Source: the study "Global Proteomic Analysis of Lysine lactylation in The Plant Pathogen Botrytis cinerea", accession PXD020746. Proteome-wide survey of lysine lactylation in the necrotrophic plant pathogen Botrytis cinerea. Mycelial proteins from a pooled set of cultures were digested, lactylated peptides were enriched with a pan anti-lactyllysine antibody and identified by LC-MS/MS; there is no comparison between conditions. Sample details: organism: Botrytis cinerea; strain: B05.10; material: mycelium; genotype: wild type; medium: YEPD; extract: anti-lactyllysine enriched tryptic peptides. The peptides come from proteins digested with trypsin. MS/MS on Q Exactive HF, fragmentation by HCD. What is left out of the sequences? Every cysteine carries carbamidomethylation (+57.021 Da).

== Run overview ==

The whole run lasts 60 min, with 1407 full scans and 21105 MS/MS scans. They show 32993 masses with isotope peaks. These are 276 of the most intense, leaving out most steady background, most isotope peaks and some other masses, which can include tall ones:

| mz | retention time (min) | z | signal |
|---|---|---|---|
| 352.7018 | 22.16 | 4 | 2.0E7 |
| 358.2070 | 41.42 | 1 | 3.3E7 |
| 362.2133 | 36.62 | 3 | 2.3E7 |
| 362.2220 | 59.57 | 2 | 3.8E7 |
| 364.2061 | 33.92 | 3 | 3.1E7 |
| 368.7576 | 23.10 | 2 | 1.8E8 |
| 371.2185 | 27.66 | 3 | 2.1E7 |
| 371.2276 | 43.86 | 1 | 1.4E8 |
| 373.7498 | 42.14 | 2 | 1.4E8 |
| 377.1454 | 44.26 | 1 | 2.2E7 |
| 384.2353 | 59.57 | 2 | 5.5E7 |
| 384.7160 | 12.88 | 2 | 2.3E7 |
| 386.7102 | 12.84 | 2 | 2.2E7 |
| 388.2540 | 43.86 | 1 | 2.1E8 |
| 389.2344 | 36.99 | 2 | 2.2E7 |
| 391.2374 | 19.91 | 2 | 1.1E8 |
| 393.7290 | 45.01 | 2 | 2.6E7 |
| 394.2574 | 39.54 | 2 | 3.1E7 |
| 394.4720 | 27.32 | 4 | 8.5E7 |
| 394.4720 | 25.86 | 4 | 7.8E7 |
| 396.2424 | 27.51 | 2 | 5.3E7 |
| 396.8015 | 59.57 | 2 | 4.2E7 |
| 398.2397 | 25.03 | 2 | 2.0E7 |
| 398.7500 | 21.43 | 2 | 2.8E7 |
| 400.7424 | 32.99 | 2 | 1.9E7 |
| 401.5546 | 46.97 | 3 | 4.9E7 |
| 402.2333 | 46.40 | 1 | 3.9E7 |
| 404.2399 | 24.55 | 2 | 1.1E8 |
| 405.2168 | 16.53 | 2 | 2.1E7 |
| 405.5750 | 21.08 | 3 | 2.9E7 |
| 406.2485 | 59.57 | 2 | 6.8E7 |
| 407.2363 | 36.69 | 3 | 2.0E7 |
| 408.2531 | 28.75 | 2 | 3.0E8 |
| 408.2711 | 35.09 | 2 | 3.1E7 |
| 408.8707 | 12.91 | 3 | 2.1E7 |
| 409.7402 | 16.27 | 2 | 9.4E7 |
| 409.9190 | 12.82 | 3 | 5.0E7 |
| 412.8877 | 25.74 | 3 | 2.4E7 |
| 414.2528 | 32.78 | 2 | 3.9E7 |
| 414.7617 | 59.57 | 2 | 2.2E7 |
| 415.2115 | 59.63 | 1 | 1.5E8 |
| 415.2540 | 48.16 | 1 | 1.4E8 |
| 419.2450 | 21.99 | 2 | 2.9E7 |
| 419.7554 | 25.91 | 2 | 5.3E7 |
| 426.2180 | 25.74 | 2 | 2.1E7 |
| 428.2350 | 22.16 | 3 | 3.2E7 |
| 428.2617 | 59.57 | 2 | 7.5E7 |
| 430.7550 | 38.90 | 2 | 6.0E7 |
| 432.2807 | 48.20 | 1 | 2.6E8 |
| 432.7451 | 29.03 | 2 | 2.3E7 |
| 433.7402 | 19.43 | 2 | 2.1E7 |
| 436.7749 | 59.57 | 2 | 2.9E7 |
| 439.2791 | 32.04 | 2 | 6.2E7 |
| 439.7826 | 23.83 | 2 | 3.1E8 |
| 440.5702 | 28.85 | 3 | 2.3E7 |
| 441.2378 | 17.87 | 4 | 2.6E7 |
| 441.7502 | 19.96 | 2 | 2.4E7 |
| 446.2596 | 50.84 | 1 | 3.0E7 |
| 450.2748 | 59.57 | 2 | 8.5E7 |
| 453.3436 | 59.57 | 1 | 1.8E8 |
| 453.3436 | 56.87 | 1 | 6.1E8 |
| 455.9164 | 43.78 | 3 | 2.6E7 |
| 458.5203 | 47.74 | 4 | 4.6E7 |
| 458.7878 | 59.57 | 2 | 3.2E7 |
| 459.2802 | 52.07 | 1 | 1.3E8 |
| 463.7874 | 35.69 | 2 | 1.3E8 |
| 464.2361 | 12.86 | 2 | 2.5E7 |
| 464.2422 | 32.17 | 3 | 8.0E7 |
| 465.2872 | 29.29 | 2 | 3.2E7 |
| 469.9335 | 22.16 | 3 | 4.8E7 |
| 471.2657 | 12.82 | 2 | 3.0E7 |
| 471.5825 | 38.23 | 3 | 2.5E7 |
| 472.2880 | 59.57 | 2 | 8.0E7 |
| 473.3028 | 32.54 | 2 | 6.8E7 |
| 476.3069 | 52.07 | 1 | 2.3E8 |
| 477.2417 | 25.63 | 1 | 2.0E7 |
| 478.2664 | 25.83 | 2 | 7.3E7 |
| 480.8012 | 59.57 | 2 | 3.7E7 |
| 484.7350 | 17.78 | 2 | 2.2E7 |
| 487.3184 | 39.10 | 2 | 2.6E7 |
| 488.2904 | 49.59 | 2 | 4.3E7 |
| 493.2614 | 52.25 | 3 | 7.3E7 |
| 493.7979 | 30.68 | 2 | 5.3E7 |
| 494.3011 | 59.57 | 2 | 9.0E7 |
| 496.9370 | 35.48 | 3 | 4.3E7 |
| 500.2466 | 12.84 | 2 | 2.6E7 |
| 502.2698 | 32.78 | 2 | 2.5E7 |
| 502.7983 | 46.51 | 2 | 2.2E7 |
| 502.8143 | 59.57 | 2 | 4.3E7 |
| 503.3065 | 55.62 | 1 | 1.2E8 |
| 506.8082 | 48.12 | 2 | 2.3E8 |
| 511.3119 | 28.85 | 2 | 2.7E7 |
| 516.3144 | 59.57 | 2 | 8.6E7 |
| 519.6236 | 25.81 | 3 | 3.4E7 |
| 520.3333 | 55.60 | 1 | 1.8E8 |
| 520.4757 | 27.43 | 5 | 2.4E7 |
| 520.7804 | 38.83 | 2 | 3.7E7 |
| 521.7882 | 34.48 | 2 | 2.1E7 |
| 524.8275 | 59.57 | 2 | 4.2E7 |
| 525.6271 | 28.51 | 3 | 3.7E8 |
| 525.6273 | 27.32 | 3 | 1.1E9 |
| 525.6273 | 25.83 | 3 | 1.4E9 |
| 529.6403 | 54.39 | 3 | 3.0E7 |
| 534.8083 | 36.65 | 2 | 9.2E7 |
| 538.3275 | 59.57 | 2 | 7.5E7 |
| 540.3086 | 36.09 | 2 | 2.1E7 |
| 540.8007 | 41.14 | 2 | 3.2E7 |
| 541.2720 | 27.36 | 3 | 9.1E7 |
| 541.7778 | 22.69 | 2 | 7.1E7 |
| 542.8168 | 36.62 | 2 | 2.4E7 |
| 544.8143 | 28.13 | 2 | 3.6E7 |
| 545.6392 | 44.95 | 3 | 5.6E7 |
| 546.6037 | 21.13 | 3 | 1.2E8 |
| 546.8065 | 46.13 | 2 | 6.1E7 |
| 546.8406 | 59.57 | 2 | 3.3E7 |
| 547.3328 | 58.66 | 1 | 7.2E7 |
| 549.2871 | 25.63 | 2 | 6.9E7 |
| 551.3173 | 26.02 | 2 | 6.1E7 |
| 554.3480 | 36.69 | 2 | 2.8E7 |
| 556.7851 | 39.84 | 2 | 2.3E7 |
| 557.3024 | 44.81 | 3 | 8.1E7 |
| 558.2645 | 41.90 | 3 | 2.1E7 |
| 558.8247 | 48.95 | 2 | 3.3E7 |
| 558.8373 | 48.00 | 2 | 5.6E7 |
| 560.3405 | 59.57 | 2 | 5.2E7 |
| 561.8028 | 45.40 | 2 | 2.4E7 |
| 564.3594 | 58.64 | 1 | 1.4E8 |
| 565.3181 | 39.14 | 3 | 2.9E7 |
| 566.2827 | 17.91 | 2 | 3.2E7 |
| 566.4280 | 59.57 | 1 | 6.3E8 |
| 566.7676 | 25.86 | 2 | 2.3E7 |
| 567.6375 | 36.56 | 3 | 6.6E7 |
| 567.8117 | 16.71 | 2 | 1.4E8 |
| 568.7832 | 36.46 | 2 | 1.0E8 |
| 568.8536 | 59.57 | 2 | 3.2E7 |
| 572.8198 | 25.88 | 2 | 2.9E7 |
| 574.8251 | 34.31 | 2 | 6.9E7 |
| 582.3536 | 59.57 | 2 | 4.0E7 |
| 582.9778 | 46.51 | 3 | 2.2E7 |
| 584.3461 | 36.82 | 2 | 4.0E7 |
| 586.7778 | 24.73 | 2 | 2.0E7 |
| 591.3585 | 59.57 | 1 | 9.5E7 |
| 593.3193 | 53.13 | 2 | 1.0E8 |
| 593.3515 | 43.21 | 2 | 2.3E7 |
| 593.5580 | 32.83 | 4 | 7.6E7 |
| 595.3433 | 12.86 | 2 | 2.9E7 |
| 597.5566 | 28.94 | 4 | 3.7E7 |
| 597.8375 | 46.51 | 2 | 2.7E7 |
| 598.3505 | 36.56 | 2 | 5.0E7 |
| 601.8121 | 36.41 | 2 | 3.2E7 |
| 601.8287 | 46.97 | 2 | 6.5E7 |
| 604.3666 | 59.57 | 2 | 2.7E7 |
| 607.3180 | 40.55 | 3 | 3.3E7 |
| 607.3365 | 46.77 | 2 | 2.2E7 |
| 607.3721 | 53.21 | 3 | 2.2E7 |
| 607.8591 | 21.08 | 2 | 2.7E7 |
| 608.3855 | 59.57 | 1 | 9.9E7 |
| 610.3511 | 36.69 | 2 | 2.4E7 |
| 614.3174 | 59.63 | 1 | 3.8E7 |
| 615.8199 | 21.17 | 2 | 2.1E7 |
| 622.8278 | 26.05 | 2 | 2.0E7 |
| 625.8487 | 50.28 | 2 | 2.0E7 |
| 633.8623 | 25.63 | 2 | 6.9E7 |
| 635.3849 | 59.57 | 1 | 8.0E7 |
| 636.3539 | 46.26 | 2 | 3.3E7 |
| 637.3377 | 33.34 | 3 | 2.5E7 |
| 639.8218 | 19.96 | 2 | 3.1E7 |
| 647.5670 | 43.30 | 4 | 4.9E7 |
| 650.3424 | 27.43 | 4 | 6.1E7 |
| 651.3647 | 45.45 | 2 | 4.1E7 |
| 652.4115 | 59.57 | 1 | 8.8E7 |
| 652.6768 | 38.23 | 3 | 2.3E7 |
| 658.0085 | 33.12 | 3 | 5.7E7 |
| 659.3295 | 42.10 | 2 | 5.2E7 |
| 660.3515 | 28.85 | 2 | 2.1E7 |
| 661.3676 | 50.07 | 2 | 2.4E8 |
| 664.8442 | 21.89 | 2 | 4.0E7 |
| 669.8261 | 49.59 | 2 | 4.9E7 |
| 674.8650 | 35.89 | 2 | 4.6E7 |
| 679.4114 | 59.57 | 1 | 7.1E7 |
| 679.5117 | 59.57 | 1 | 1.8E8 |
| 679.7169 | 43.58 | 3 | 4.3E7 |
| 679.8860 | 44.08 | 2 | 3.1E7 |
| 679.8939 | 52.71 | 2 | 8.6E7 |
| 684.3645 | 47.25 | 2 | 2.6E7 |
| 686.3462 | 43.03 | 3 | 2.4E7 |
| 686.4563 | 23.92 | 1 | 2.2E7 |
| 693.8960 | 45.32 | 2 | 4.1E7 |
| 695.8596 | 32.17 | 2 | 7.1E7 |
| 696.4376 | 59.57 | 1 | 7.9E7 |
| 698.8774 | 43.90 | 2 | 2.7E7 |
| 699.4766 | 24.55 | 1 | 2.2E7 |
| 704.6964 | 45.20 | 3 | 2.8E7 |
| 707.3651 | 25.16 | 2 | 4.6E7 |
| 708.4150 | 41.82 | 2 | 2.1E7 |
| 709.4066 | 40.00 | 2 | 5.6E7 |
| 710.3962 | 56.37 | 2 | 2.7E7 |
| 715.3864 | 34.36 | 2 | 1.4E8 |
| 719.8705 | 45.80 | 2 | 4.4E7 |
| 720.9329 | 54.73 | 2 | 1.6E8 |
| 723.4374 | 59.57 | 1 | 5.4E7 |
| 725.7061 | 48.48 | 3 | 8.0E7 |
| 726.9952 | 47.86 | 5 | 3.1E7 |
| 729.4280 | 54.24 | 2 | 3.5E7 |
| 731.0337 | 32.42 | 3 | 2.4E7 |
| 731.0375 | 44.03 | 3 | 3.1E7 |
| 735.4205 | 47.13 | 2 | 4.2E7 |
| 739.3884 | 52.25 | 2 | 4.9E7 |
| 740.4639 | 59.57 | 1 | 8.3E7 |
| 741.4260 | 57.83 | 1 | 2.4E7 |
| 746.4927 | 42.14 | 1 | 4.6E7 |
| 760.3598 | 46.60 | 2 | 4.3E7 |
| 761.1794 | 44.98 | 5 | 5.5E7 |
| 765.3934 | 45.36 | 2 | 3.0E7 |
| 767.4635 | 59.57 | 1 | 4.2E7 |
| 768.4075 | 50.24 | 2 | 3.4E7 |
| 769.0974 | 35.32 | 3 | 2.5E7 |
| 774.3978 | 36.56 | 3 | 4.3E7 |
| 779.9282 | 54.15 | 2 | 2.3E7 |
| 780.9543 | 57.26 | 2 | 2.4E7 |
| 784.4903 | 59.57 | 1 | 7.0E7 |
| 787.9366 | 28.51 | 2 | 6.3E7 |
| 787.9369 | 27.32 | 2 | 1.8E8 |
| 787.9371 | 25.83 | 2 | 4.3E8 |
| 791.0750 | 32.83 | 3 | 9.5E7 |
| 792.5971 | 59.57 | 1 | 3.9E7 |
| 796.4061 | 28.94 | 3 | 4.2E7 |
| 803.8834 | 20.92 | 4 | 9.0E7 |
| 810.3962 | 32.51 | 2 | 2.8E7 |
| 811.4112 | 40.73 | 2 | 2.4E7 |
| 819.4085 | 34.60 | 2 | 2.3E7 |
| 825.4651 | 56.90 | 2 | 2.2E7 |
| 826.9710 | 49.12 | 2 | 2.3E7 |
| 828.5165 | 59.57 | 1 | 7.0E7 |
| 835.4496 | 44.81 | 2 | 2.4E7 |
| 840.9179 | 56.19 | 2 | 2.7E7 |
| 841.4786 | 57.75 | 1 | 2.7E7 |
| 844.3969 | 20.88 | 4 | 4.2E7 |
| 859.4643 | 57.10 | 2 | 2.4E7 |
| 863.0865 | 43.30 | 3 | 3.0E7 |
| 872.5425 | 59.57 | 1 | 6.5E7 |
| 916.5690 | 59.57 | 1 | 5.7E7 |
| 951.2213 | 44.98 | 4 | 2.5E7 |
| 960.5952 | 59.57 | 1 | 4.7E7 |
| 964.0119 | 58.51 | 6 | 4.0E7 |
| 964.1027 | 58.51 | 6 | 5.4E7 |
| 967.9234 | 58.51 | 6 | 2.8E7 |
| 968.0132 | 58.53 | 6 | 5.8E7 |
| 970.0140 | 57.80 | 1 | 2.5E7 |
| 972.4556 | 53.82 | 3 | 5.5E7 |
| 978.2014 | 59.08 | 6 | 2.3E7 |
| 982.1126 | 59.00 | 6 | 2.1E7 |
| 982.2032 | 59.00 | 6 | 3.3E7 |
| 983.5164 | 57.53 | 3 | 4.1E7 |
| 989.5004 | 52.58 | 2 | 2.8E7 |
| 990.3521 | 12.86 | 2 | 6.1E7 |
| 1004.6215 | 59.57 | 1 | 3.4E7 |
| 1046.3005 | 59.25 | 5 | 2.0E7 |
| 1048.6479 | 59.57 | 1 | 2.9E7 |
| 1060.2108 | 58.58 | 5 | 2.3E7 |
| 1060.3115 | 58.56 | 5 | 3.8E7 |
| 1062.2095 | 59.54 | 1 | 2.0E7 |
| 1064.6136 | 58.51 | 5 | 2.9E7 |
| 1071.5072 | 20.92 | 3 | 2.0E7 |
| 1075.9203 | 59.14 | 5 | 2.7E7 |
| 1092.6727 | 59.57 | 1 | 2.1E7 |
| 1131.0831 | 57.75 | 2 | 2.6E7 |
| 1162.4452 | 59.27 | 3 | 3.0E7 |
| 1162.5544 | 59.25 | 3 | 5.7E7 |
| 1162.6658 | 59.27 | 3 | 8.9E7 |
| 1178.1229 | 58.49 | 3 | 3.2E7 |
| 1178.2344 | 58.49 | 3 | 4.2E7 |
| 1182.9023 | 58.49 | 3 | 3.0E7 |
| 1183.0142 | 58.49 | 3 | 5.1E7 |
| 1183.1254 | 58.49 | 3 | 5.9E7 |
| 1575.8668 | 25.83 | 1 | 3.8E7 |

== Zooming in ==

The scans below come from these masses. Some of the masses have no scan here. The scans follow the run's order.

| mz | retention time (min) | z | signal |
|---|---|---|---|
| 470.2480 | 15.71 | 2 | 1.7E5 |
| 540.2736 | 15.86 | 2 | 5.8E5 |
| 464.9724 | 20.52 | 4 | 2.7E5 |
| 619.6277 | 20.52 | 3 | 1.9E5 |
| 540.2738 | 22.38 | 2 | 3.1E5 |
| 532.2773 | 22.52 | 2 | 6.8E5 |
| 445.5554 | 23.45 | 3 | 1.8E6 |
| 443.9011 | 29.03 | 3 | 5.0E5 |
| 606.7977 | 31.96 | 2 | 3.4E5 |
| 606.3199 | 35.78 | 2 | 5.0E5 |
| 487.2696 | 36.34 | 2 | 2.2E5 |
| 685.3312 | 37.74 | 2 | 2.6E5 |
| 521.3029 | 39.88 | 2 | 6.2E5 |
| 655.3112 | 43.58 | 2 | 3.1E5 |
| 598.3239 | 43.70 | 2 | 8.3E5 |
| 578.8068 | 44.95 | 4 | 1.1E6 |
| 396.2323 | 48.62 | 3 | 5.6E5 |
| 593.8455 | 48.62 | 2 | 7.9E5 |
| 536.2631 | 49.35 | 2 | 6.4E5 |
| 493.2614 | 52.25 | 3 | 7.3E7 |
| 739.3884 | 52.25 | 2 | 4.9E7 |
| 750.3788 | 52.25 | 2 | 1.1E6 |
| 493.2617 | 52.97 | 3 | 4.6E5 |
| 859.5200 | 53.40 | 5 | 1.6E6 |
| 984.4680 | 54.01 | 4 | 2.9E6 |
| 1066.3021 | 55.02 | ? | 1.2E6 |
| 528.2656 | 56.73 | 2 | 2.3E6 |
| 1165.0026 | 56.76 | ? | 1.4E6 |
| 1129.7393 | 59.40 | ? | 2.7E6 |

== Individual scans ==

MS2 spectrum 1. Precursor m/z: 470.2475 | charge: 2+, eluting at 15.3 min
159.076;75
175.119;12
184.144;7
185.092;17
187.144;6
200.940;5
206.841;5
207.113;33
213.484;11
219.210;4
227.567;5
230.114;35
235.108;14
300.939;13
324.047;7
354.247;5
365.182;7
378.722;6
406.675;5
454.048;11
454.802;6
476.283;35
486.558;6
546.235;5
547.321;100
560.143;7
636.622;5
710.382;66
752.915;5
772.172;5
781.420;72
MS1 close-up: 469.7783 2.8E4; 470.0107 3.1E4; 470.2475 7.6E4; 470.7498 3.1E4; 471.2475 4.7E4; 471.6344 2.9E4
Best hit: unknown

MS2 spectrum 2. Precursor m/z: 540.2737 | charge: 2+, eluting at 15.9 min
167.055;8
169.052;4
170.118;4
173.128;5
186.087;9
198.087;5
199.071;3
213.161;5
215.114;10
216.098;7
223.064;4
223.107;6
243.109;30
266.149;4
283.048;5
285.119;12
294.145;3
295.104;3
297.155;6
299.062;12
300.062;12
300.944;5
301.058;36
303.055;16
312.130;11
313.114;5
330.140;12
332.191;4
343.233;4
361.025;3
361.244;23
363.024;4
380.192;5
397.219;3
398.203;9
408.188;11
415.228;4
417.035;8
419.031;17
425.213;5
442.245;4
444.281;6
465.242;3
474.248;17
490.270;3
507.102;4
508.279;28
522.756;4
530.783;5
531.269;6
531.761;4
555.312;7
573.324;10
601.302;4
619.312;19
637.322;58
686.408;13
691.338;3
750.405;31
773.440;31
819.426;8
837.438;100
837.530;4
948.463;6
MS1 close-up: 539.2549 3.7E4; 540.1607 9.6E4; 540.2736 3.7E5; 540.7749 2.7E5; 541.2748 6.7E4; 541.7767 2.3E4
Best hit: GGQSLEM[Oxidation]K[hydroxyisobutyryl]K - medium, 80%; GGQSLEM[Oxidation]KK[hydroxyisobutyryl] - very low, 10%
These differ only in where the modification sits.
Peaks accounted for, taking the likeliest candidate: 186.087: int(GQ), 198.087: int(QS-H2O), 215.114: a3, 216.098: int(QS), 243.109: b3, 312.130: b4-H2O, 313.114: b4-NH3, 330.140: b4, 343.233: y2-H2O, 361.244: y2, 425.213: b5-H2O, 444.281: y3-CH4SO, 474.248: y7-H2O++, 490.270: y3-H2O, 508.279: y3, 531.269: parent-H2O++, 531.761: parent-NH3++, 573.324: y4-CH4SO, 619.312: y4-H2O, 637.322: y4, 686.408: y5-CH4SO, 750.405: y5, 773.440: y6-CH4SO, 819.426: y6-H2O, 837.438: y6, 948.463: y7-NH3

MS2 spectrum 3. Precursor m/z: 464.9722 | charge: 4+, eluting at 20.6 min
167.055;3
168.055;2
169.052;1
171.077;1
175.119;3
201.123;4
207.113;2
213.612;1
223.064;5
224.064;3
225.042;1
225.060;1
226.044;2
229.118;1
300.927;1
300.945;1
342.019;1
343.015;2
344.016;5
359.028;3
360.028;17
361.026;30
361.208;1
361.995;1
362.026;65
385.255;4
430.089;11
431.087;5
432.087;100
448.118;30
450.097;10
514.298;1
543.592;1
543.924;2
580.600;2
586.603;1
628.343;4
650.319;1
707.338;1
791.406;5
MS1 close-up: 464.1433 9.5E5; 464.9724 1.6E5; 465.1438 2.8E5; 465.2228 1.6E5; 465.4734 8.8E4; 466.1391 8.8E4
Best hit: VESQNHSFHYNEPLR - fairly high, 90%
Peaks accounted for: 175.119: y1, 201.123: a2, 229.118: b2, 385.255: y3, 514.298: y4, 543.592: y13+++, 543.924: y13+++ isotope, 586.603: y14+++, 628.343: y5, 650.319: y10++, 707.338: y11++, 791.406: y6

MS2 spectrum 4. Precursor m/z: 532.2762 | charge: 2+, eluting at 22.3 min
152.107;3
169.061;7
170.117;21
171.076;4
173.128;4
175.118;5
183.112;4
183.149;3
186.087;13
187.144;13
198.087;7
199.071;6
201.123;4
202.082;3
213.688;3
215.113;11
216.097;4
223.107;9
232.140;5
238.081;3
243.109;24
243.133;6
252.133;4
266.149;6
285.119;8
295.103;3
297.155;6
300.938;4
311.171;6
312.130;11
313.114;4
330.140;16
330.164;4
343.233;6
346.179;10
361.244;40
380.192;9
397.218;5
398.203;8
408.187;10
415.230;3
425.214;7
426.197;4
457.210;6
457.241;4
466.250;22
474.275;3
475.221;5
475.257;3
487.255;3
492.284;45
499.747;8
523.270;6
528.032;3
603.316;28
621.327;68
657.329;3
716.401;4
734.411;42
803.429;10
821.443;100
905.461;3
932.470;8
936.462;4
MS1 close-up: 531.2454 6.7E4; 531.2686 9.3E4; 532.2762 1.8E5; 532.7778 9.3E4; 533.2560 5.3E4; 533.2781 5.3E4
Best hit: GGQSLEMK[hydroxyisobutyryl]K - low, 60%; GGQSLEMKK[hydroxyisobutyryl] - very low, 30%
These differ only in where the modification sits.
Peaks accounted for, taking the likeliest candidate: 173.128: int(SL-CO), 183.112: int(SL-H2O), 186.087: int(GQ), 198.087: int(QS-H2O), 201.123: int(SL), 215.113: a3, 216.097: int(QS), 243.109: b3, 243.133: int(LE), 311.171: y4++, 312.130: b4-H2O, 313.114: b4-NH3, 330.140: b4, 330.164: int(SLE), 343.233: y2-H2O, 346.179: int(MK[hydroxyisobutyryl]), 361.244: y2, 425.214: b5-H2O, 426.197: b5-NH3, 457.210: int(EMK[hydroxyisobutyryl]-H2O), 466.250: y7-H2O++, 474.275: y3-H2O, 475.221: int(EMK[hydroxyisobutyryl]), 475.257: y7++, 492.284: y3, 523.270: parent-H2O++, 603.316: y4-H2O, 621.327: y4, 716.401: y5-H2O, 734.411: y5, 803.429: y6-H2O, 821.443: y6, 932.470: y7-NH3

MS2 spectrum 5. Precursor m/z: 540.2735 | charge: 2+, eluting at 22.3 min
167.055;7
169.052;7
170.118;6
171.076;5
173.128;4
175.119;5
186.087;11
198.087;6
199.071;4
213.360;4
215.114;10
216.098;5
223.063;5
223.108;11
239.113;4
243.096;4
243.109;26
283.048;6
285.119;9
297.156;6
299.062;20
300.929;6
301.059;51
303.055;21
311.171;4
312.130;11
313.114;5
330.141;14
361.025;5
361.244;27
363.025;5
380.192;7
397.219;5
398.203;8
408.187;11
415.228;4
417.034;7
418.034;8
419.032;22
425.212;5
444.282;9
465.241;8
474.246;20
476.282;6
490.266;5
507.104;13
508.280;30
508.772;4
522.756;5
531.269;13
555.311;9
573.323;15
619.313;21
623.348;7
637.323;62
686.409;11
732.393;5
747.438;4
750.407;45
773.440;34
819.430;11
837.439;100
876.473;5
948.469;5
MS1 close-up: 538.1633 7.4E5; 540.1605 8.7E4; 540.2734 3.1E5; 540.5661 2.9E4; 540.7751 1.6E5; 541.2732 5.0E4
Best hit: GGQSLEM[Oxidation]K[hydroxyisobutyryl]K - medium, 65%; GGQSLEM[Oxidation]KK[hydroxyisobutyryl] - very low, 20%
These differ only in where the modification sits.
Peaks accounted for, taking the likeliest candidate: 186.087: int(GQ), 198.087: int(QS-H2O), 215.114: a3, 216.098: int(QS), 243.109: b3, 312.130: b4-H2O, 313.114: b4-NH3, 330.141: b4, 361.244: y2, 425.212: b5-H2O, 444.282: y3-CH4SO, 474.246: y7-H2O++, 490.266: y3-H2O, 508.280: y3, 531.269: parent-H2O++, 573.323: y4-CH4SO, 619.313: y4-H2O, 637.323: y4, 686.409: y5-CH4SO, 732.393: y5-H2O, 750.407: y5, 773.440: y6-CH4SO, 819.430: y6-H2O, 837.439: y6, 948.469: y7-NH3

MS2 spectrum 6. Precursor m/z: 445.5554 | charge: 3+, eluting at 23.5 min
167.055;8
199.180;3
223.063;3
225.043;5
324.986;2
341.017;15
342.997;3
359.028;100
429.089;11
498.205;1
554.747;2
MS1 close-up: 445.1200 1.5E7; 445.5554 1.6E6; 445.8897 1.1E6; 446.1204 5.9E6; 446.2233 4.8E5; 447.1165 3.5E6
Best hit: LLLSEGHSCYR - low, 50%; anything else - low, 50%
Peaks accounted for: 199.180: a2, 498.205: y3, 554.747: y9++

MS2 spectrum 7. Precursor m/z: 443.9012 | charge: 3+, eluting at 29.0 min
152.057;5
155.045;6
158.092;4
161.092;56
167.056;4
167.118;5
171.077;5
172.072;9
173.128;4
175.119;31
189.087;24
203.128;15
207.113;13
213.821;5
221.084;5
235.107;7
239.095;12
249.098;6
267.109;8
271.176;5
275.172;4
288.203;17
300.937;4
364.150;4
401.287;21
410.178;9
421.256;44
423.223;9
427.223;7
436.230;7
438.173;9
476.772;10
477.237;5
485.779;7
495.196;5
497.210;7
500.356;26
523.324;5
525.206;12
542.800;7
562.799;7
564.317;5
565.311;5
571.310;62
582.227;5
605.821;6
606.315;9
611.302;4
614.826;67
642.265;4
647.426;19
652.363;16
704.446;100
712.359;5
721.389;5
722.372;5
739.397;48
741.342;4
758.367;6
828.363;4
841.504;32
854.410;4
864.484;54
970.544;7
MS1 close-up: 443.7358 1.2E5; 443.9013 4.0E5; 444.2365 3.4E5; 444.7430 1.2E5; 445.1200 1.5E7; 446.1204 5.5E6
Best hit: TSGNEHGFVILR - high, 99%
Peaks accounted for: 158.092: y1-NH3, 161.092: a2, 171.077: b2-H2O, 172.072: int(GN), 175.119: y1, 189.087: b2, 249.098: int(EH-H2O), 267.109: int(EH), 271.176: y2-NH3, 288.203: y2, 401.287: y3, 421.256: y7++, 438.173: int(GNEH), 476.772: y8-H2O++, 485.779: y8++, 500.356: y4, 542.800: y9++, 562.799: y10-NH3++, 571.310: y10++, 605.821: y11-H2O++, 606.315: y11-NH3++, 614.826: y11++, 647.426: y5, 704.446: y6, 841.504: y7, 970.544: y8

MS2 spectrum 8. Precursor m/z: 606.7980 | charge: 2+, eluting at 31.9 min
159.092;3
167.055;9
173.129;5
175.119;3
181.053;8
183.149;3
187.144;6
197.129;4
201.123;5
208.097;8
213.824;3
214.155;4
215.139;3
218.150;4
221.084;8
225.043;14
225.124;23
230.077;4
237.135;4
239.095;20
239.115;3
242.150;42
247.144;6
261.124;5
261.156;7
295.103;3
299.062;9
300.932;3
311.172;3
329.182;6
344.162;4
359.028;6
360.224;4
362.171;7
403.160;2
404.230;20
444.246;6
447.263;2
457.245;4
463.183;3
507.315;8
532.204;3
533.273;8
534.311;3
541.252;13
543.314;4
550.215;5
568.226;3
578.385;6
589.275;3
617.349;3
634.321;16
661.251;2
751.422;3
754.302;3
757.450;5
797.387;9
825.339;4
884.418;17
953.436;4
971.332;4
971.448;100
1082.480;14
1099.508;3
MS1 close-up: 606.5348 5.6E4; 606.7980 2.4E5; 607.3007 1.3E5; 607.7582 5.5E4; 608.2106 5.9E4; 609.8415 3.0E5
Best hit: LQSSYTEWAK - high, 99%
Peaks accounted for: 159.092: Imm-W, 201.123: y2-NH3, 214.155: a2, 218.150: y2, 225.124: b2-NH3, 242.150: b2, 311.172: b3-H2O, 329.182: b3, 404.230: y3, 533.273: y4, 541.252: y9-H2O++, 634.321: y5, 797.387: y6, 884.418: y7, 953.436: y8-H2O, 971.448: y8, 1082.480: y9-NH3, 1099.508: y9

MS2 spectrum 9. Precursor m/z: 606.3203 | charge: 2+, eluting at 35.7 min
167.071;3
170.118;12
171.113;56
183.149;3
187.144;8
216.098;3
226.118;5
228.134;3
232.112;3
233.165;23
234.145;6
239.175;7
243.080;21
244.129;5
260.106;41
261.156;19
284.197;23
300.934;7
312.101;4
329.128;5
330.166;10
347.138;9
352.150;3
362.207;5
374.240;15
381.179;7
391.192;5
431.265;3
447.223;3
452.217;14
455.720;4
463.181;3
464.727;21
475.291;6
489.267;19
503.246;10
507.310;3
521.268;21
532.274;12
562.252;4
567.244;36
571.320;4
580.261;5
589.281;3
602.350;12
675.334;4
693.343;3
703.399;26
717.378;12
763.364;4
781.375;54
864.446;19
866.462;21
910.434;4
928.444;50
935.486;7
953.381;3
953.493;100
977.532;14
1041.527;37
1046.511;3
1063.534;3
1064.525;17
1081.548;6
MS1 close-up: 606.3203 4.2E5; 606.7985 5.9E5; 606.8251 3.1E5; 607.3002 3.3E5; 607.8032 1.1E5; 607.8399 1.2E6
Best hit: AVLFK[hydroxyisobutyryl]DAM[Oxidation]SK - fairly high, 90%
Peaks accounted for: 171.113: b2, 234.145: y2, 284.197: b3, 381.179: y3, 391.192: y6++, 431.265: b4, 452.217: y4, 455.720: y7-H2O++, 464.727: y7++, 475.291: int(LFK[hydroxyisobutyryl]), 489.267: y8-CH4SO++, 503.246: y5-CH4SO, 521.268: y8++, 567.244: y5, 717.378: y6-CH4SO, 763.364: y6-H2O, 781.375: y6, 864.446: y7-CH4SO, 910.434: y7-H2O, 928.444: y7, 977.532: y8-CH4SO, 1041.527: y8

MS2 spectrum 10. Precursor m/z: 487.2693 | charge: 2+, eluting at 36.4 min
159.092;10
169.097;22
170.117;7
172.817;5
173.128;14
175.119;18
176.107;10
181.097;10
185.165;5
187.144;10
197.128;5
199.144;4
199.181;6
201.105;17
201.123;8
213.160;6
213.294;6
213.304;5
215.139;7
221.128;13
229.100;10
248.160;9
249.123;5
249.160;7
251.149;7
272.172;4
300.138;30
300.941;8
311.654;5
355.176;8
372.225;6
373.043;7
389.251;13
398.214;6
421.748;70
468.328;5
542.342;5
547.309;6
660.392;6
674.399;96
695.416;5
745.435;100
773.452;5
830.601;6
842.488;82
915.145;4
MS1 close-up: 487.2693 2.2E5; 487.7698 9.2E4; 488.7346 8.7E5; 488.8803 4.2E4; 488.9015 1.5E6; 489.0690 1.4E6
Best hit: MPAWVK[hydroxyisobutyryl]R - fairly high, 90%
Peaks accounted for: 159.092: Imm-W, 169.097: int(PA), 175.119: y1, 201.105: a2, 229.100: b2, 300.138: b3, 355.176: int(PAW), 372.225: y2-NH3, 389.251: y2, 421.748: y6++, 674.399: y4, 745.435: y5, 842.488: y6

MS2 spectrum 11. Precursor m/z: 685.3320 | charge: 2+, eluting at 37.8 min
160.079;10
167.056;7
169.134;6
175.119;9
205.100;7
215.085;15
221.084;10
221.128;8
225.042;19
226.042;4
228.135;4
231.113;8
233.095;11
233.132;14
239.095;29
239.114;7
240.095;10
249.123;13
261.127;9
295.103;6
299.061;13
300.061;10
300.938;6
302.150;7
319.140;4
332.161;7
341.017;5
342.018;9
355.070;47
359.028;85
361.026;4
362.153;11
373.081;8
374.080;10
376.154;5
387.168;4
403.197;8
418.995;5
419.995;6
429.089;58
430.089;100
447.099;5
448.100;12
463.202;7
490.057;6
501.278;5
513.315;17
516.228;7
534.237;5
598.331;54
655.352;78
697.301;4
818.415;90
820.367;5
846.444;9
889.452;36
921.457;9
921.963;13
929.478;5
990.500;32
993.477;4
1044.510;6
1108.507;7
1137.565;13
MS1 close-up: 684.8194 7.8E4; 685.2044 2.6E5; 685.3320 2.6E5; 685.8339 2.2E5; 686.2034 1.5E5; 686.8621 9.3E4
Best hit: MTFTAYGPPAASR - high, 99%
Peaks accounted for: 175.119: y1, 205.100: a2, 215.085: b2-H2O, 233.095: b2, 362.153: b3-H2O, 463.202: b4-H2O, 501.278: y5, 534.237: b5-H2O, 598.331: y6, 655.352: y7, 697.301: b6-H2O, 818.415: y8, 889.452: y9, 990.500: y10, 1108.507: b11, 1137.565: y11

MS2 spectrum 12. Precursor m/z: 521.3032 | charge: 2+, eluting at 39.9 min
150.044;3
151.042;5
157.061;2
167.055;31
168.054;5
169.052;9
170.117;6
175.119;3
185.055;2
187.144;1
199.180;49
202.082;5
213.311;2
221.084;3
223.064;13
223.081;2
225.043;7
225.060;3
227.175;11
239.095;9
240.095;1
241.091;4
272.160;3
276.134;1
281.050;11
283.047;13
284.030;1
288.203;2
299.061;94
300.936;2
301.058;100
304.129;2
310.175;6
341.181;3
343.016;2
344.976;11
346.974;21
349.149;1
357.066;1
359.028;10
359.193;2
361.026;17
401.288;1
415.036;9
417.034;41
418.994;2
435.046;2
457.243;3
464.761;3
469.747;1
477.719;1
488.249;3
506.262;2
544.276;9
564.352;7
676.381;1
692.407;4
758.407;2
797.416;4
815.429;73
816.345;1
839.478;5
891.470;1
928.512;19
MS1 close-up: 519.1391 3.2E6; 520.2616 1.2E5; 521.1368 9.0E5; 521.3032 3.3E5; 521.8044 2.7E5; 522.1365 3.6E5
Best hit: LLGK[hydroxyisobutyryl]SFYK - fairly high, 90%
Peaks accounted for: 199.180: a2, 227.175: b2, 310.175: y2, 341.181: int(GK[hydroxyisobutyryl]S-H2O), 359.193: int(GK[hydroxyisobutyryl]S), 457.243: y3, 464.761: y7++, 506.262: int(GK[hydroxyisobutyryl]SF), 544.276: y4, 758.407: y5, 797.416: y6-H2O, 815.429: y6, 928.512: y7

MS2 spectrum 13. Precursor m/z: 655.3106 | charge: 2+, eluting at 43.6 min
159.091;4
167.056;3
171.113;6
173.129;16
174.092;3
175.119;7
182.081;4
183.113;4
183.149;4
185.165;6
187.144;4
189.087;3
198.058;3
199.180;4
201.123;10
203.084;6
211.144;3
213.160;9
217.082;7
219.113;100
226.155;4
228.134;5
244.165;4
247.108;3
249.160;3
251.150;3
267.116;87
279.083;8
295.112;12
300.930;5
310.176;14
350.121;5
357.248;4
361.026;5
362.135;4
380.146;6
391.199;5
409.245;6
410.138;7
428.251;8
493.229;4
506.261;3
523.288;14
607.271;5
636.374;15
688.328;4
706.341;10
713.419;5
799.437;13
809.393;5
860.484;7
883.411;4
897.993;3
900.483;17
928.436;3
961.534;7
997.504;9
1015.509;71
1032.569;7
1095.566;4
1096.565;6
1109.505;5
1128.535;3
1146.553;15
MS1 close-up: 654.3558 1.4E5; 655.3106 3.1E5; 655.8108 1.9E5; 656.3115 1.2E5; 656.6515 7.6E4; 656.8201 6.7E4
Best hit: YMDTYLNVYK - high, 99%
Peaks accounted for: 189.087: int(DT-CO), 217.082: int(DT), 228.134: int(LN), 267.116: a2, 295.112: b2, 310.176: y2, 362.135: int(DTY-H2O), 380.146: int(DTY), 391.199: int(YLN), 409.245: y3, 410.138: b3, 493.229: int(DTYL), 506.261: y4-NH3, 523.288: y4, 636.374: y5, 799.437: y6, 900.483: y7, 997.504: y8-H2O, 1015.509: y8, 1128.535: y9-H2O, 1146.553: y9

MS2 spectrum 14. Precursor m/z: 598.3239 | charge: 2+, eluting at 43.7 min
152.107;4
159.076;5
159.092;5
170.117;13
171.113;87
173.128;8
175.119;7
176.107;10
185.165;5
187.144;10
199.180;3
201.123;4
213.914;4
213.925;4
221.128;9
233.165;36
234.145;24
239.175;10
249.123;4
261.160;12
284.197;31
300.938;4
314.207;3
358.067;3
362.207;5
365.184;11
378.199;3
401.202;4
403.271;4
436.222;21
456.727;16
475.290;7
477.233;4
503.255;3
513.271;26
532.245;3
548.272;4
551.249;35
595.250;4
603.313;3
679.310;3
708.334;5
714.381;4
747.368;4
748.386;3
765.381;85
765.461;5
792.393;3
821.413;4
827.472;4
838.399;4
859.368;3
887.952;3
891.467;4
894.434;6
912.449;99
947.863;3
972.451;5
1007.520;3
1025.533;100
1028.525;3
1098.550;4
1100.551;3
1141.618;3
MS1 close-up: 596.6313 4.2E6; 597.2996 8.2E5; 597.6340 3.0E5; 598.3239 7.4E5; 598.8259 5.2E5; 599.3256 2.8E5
Relative to scan 9, the neutral mass is about 15.99 Da lighter. Shared peaks include scan 9's b2, b3 and y2. Moved by the same mass: scan 9's y3 to 365.184, y4 to 436.222, y5 to 551.249, y6 to 765.381, y7 to 912.449.
Best hit: AVLFK[hydroxyisobutyryl]DAMSK - fairly high, 90%
Peaks accounted for: 171.113: b2, 233.165: int(LF-CO), 234.145: y2, 261.160: int(LF), 284.197: b3, 362.207: int(FK[hydroxyisobutyryl]), 365.184: y3, 401.202: int(K[hydroxyisobutyryl]DA), 436.222: y4, 456.727: y7++, 475.290: int(LFK[hydroxyisobutyryl]), 477.233: int(FK[hydroxyisobutyryl]D), 513.271: y8++, 532.245: int(K[hydroxyisobutyryl]DAM), 548.272: int(FK[hydroxyisobutyryl]DA), 551.249: y5, 747.368: y6-H2O, 765.381: y6, 894.434: y7-H2O, 912.449: y7, 1007.520: y8-H2O, 1025.533: y8

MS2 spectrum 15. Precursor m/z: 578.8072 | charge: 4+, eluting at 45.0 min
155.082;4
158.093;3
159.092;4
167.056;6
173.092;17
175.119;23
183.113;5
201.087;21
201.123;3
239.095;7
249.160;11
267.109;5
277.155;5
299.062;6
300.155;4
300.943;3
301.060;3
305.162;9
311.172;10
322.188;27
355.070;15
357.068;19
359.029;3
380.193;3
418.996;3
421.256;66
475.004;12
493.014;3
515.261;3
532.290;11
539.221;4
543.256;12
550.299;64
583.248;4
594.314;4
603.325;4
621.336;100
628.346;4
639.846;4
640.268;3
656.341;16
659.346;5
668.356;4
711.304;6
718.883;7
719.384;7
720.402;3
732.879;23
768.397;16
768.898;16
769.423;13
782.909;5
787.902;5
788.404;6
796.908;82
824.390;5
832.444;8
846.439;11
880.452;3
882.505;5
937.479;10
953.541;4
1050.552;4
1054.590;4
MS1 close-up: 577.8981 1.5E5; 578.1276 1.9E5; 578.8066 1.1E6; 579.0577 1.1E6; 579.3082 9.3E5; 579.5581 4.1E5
Best hit: YIEHILIATHSGEAGVAEVFR - high, 99%
Peaks accounted for: 155.082: int(AT-H2O), 158.093: y1-NH3, 173.092: int(AT), 175.119: y1, 201.087: int(EA), 249.160: a2, 267.109: int(EH), 277.155: b2, 300.155: int(VAE), 305.162: y2-NH3, 311.172: y5++, 322.188: y2, 380.193: int(IEH), 421.256: y3, 515.261: a4, 532.290: y4-H2O, 543.256: b4, 550.299: y4, 603.325: y5-H2O, 621.336: y5, 628.346: a5, 639.846: b11++, 656.341: b5, 659.346: b12-H2O++, 668.356: b12++, 720.402: y6, 732.879: b13++, 768.397: b14++, 768.898: b14++ isotope, 769.423: b6, 787.902: b15-H2O++, 788.404: b15-H2O++ isotope, 796.908: b15++, 846.439: b16++, 882.505: b7, 937.479: b18-H2O++, 953.541: b8, 1054.590: b9

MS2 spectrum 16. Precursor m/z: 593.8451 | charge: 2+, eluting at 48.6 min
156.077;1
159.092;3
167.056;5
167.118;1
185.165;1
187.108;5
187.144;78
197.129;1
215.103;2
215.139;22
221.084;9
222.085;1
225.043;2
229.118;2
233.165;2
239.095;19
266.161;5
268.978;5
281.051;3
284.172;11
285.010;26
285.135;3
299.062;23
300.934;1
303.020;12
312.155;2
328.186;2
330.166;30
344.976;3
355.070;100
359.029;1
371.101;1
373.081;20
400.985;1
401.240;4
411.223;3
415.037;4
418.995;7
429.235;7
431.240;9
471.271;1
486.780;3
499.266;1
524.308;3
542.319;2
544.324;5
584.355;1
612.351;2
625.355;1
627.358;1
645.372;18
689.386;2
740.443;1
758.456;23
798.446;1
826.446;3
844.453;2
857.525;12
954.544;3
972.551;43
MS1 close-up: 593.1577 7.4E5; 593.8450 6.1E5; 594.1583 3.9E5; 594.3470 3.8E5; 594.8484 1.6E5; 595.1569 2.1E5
Best hit: TLDVITLFHK - high, 99%
Peaks accounted for: 187.108: int(DV-CO), 187.144: a2, 197.129: b2-H2O, 215.103: int(DV), 215.139: b2, 229.118: int(LD), 266.161: y2-H2O, 284.172: y2, 285.135: int(FH), 312.155: b3-H2O, 328.186: int(LDV), 330.166: b3, 401.240: a4, 411.223: b4-H2O, 429.235: b4, 431.240: y3, 486.780: y8++, 499.266: int(TLFH), 524.308: b5-H2O, 542.319: b5, 544.324: y4, 625.355: b6-H2O, 627.358: y5-H2O, 645.372: y5, 740.443: y6-H2O, 758.456: y6, 857.525: y7, 954.544: y8-H2O, 972.551: y8

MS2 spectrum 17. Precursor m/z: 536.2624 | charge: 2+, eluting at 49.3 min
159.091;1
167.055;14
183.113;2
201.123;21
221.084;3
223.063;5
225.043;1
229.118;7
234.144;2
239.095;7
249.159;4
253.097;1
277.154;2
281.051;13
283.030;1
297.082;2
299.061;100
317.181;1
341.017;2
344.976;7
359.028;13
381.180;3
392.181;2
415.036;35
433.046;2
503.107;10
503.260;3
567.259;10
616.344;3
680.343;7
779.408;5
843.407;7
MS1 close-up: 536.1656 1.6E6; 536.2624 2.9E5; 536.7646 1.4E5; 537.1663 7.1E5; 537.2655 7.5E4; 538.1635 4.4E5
Best hit: DLYLWM[Oxidation]SK - high, 99%
Peaks accounted for: 159.091: Imm-W, 201.123: a2, 229.118: b2, 234.144: y2, 317.181: y3-CH4SO, 381.180: y3, 392.181: b3, 503.260: y4-CH4SO, 567.259: y4, 616.344: y5-CH4SO, 680.343: y5, 779.408: y6-CH4SO, 843.407: y6

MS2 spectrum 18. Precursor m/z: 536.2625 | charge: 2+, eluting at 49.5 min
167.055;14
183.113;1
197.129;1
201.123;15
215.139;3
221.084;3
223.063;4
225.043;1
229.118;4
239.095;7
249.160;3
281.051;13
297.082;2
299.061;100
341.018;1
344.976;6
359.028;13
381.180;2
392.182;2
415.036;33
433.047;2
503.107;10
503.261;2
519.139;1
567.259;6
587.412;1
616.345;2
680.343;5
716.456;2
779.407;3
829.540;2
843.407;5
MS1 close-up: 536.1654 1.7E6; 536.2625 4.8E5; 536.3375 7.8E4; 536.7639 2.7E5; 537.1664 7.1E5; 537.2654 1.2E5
The same precursor as scan 17 and at about the same time. Recurring here: scan 17's b2, b3, y3, y4, y5 and y6.
Best hit: DLYLWM[Oxidation]SK - fairly high, 90%
Peaks accounted for: 201.123: a2, 229.118: b2, 381.180: y3, 392.182: b3, 503.261: y4-CH4SO, 567.259: y4, 616.345: y5-CH4SO, 680.343: y5, 779.407: y6-CH4SO, 843.407: y6

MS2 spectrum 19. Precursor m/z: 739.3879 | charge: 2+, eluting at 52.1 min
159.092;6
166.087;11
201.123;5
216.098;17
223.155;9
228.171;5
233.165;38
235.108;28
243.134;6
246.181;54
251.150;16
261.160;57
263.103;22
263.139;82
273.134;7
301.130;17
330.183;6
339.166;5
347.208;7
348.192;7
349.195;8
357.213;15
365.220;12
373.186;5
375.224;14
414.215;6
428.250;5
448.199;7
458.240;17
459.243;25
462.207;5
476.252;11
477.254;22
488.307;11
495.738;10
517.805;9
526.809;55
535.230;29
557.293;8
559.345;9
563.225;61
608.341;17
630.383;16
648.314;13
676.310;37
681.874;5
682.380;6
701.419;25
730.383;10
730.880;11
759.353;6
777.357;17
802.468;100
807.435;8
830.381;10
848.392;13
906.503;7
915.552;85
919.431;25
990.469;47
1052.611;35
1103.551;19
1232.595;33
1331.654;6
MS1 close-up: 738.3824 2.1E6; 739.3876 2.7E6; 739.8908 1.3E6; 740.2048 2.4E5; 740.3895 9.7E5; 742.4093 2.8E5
Best hit: DFYHLTAAALEVK - high, 99%
Peaks accounted for: 223.155: int(HL-CO), 228.171: y2-H2O, 235.108: a2, 243.134: int(LE), 246.181: y2, 251.150: int(HL), 263.103: b2, 273.134: int(YH-CO), 301.130: int(YH), 357.213: y3-H2O, 375.224: y3, 414.215: int(YHL), 448.199: int(FYH), 488.307: y4, 495.738: b9++, 517.805: y10-H2O++, 526.809: y10++, 535.230: a4, 559.345: y5, 563.225: b4, 608.341: y11++, 630.383: y6, 648.314: a5, 676.310: b5, 681.874: y12++, 682.380: y12++ isotope, 701.419: y7, 730.383: parent-H2O++, 730.880: parent-NH3++, 759.353: b6-H2O, 777.357: b6, 802.468: y8, 830.381: b7-H2O, 848.392: b7, 915.552: y9, 919.431: b8, 990.469: b9, 1052.611: y10, 1103.551: b10, 1232.595: b11, 1331.654: b12

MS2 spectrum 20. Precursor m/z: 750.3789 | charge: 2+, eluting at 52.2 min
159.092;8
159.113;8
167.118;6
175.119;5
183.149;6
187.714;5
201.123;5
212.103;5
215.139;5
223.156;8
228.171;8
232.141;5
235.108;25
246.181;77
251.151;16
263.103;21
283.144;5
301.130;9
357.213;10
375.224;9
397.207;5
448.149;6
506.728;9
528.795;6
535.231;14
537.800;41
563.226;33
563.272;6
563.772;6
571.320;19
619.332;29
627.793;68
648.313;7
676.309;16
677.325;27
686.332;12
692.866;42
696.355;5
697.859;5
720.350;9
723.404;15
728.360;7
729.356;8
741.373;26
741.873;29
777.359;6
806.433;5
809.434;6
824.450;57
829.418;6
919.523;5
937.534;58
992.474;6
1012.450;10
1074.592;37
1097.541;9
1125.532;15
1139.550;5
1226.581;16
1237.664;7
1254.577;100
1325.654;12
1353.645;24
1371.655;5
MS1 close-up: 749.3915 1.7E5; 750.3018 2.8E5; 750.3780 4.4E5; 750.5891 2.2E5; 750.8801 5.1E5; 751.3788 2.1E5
Best hit: unidentified

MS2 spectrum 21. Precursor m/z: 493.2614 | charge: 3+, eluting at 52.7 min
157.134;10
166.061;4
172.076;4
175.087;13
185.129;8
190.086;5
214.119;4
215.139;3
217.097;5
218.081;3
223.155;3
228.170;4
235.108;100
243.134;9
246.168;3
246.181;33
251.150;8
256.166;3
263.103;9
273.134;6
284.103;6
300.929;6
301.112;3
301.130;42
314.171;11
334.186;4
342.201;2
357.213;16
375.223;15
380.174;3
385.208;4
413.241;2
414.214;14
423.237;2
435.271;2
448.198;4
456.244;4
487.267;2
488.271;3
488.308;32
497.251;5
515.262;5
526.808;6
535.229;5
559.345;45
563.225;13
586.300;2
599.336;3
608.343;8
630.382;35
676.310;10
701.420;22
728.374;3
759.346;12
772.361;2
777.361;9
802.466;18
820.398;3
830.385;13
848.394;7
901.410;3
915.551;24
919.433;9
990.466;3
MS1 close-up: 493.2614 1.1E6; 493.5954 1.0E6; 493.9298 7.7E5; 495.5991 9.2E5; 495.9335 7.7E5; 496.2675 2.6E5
Same neutral mass as scan 19, at another charge. The peaks in common include that scan's y4, y5, y6, y7, y8, y9, y10++ and y11++.
Best hit: DFYHLTAAALEVK - high, 99%
Peaks accounted for: 157.134: int(AL-CO), 185.129: int(AL), 214.119: int(AAA), 215.139: int(LT), 223.155: int(HL-CO), 228.170: y2-H2O, 235.108: a2, 243.134: int(LE), 246.181: y2, 251.150: int(HL), 256.166: int(AAL), 263.103: b2, 273.134: int(YH-CO), 301.130: int(YH), 314.171: int(ALE), 342.201: int(LEV), 357.213: y3-H2O, 375.223: y3, 380.174: b6-H2O++, 385.208: int(AALE), 413.241: int(ALEV), 414.214: int(YHL), 423.237: int(HLTA), 448.198: int(FYH), 488.308: y4, 515.262: int(YHLT), 526.808: y10++, 535.229: a4, 559.345: y5, 563.225: b4, 599.336: y11-H2O++, 608.343: y11++, 630.382: y6, 676.310: b5, 701.420: y7, 759.346: b6-H2O, 777.361: b6, 802.466: y8, 820.398: a7, 830.385: b7-H2O, 848.394: b7, 915.551: y9, 919.433: b8, 990.466: b9

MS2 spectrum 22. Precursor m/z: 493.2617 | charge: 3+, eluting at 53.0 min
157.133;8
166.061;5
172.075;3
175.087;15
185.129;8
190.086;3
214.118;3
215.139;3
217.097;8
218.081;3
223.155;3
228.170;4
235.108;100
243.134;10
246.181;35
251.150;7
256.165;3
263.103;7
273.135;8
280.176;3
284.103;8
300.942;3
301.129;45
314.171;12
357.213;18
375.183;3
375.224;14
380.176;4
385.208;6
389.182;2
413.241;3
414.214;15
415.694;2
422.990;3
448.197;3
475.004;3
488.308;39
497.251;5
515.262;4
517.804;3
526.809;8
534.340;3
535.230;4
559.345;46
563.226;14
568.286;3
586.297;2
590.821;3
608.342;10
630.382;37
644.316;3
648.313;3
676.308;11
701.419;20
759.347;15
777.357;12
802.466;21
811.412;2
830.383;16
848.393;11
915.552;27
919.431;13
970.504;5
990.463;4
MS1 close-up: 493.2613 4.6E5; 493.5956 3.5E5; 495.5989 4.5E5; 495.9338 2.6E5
Same precursor as scan 21 and at about the same time. The peaks in common include that scan's y4, y5, y6, y7, y8, y9, y10++ and y11++.
Best hit: DFYHLTAAALEVK - high, 99%
Peaks accounted for: 157.133: int(AL-CO), 185.129: int(AL), 214.118: int(AAA), 215.139: int(LT), 223.155: int(HL-CO), 228.170: y2-H2O, 235.108: a2, 243.134: int(LE), 246.181: y2, 251.150: int(HL), 256.165: int(AAL), 263.103: b2, 273.135: int(YH-CO), 280.176: y5++, 301.129: int(YH), 314.171: int(ALE), 357.213: y3-H2O, 375.224: y3, 380.176: b6-H2O++, 385.208: int(AALE), 389.182: b6++, 413.241: int(ALEV), 414.214: int(YHL), 415.694: b7-H2O++, 448.197: int(FYH), 488.308: y4, 515.262: int(YHLT), 517.804: y10-H2O++, 526.809: y10++, 535.230: a4, 559.345: y5, 563.226: b4, 608.342: y11++, 630.382: y6, 648.313: a5, 676.308: b5, 701.419: y7, 759.347: b6-H2O, 777.357: b6, 802.466: y8, 830.383: b7-H2O, 848.393: b7, 915.552: y9, 919.431: b8, 990.463: b9

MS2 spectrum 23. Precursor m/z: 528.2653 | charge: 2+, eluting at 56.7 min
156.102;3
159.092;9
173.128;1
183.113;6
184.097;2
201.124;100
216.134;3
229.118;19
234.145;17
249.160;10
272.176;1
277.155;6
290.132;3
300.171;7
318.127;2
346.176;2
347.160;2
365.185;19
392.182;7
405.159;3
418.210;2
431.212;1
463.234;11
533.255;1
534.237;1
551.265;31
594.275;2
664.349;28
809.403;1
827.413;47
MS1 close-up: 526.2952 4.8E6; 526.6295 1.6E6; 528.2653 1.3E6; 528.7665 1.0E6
Compared with scan 17, this peptide measures about 15.99 Da lighter. The peaks in common include that scan's b2, b3 and y2. Shifted by that mass: that scan's y3 to 365.185, y4 to 551.265, y5 to 664.349, y6 to 827.413.
Best hit: DLYLWMSK - high, 99%
Peaks accounted for: 159.092: Imm-W, 201.124: a2, 216.134: y2-H2O, 229.118: b2, 234.145: y2, 249.160: int(LY-CO), 272.176: int(LW-CO), 277.155: int(LY), 290.132: int(WM-CO), 300.171: int(LW), 318.127: int(WM), 365.185: y3, 392.182: b3, 405.159: int(WMS), 431.212: int(LWM), 463.234: int(YLW), 533.255: y4-H2O, 534.237: y4-NH3, 551.265: y4, 594.275: int(YLWM), 664.349: y5, 809.403: y6-H2O, 827.413: y6

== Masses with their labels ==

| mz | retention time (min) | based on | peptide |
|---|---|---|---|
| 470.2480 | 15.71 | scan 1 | unlabelled |
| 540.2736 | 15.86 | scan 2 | GGQSLEM[Oxidation]K[hydroxyisobutyryl]K (site uncertain) |
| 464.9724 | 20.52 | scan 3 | VESQNHSFHYNEPLR |
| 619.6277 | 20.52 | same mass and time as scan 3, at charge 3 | VESQNHSFHYNEPLR |
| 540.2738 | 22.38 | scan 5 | GGQSLEM[Oxidation]K[hydroxyisobutyryl]K (site uncertain) |
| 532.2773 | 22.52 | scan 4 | GGQSLEMK[hydroxyisobutyryl]K (site uncertain) |
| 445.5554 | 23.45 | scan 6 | LLLSEGHSCYR (only a guess) |
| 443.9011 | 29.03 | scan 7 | TSGNEHGFVILR |
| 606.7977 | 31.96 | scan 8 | LQSSYTEWAK |
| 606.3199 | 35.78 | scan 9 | AVLFK[hydroxyisobutyryl]DAM[Oxidation]SK |
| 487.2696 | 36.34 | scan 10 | MPAWVK[hydroxyisobutyryl]R |
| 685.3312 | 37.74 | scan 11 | MTFTAYGPPAASR |
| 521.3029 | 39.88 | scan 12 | LLGK[hydroxyisobutyryl]SFYK |
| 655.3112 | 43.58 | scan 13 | YMDTYLNVYK |
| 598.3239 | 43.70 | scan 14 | AVLFK[hydroxyisobutyryl]DAMSK |
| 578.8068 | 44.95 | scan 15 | YIEHILIATHSGEAGVAEVFR |
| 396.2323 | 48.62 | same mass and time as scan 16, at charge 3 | TLDVITLFHK |
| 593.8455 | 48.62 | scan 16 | TLDVITLFHK |
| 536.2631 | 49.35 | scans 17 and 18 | DLYLWM[Oxidation]SK |
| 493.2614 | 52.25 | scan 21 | DFYHLTAAALEVK |
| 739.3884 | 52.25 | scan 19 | DFYHLTAAALEVK |
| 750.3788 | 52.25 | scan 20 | unlabelled |
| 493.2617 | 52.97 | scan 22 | DFYHLTAAALEVK |
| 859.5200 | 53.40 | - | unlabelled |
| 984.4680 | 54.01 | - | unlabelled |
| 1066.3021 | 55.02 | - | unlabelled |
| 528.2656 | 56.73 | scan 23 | DLYLWMSK |
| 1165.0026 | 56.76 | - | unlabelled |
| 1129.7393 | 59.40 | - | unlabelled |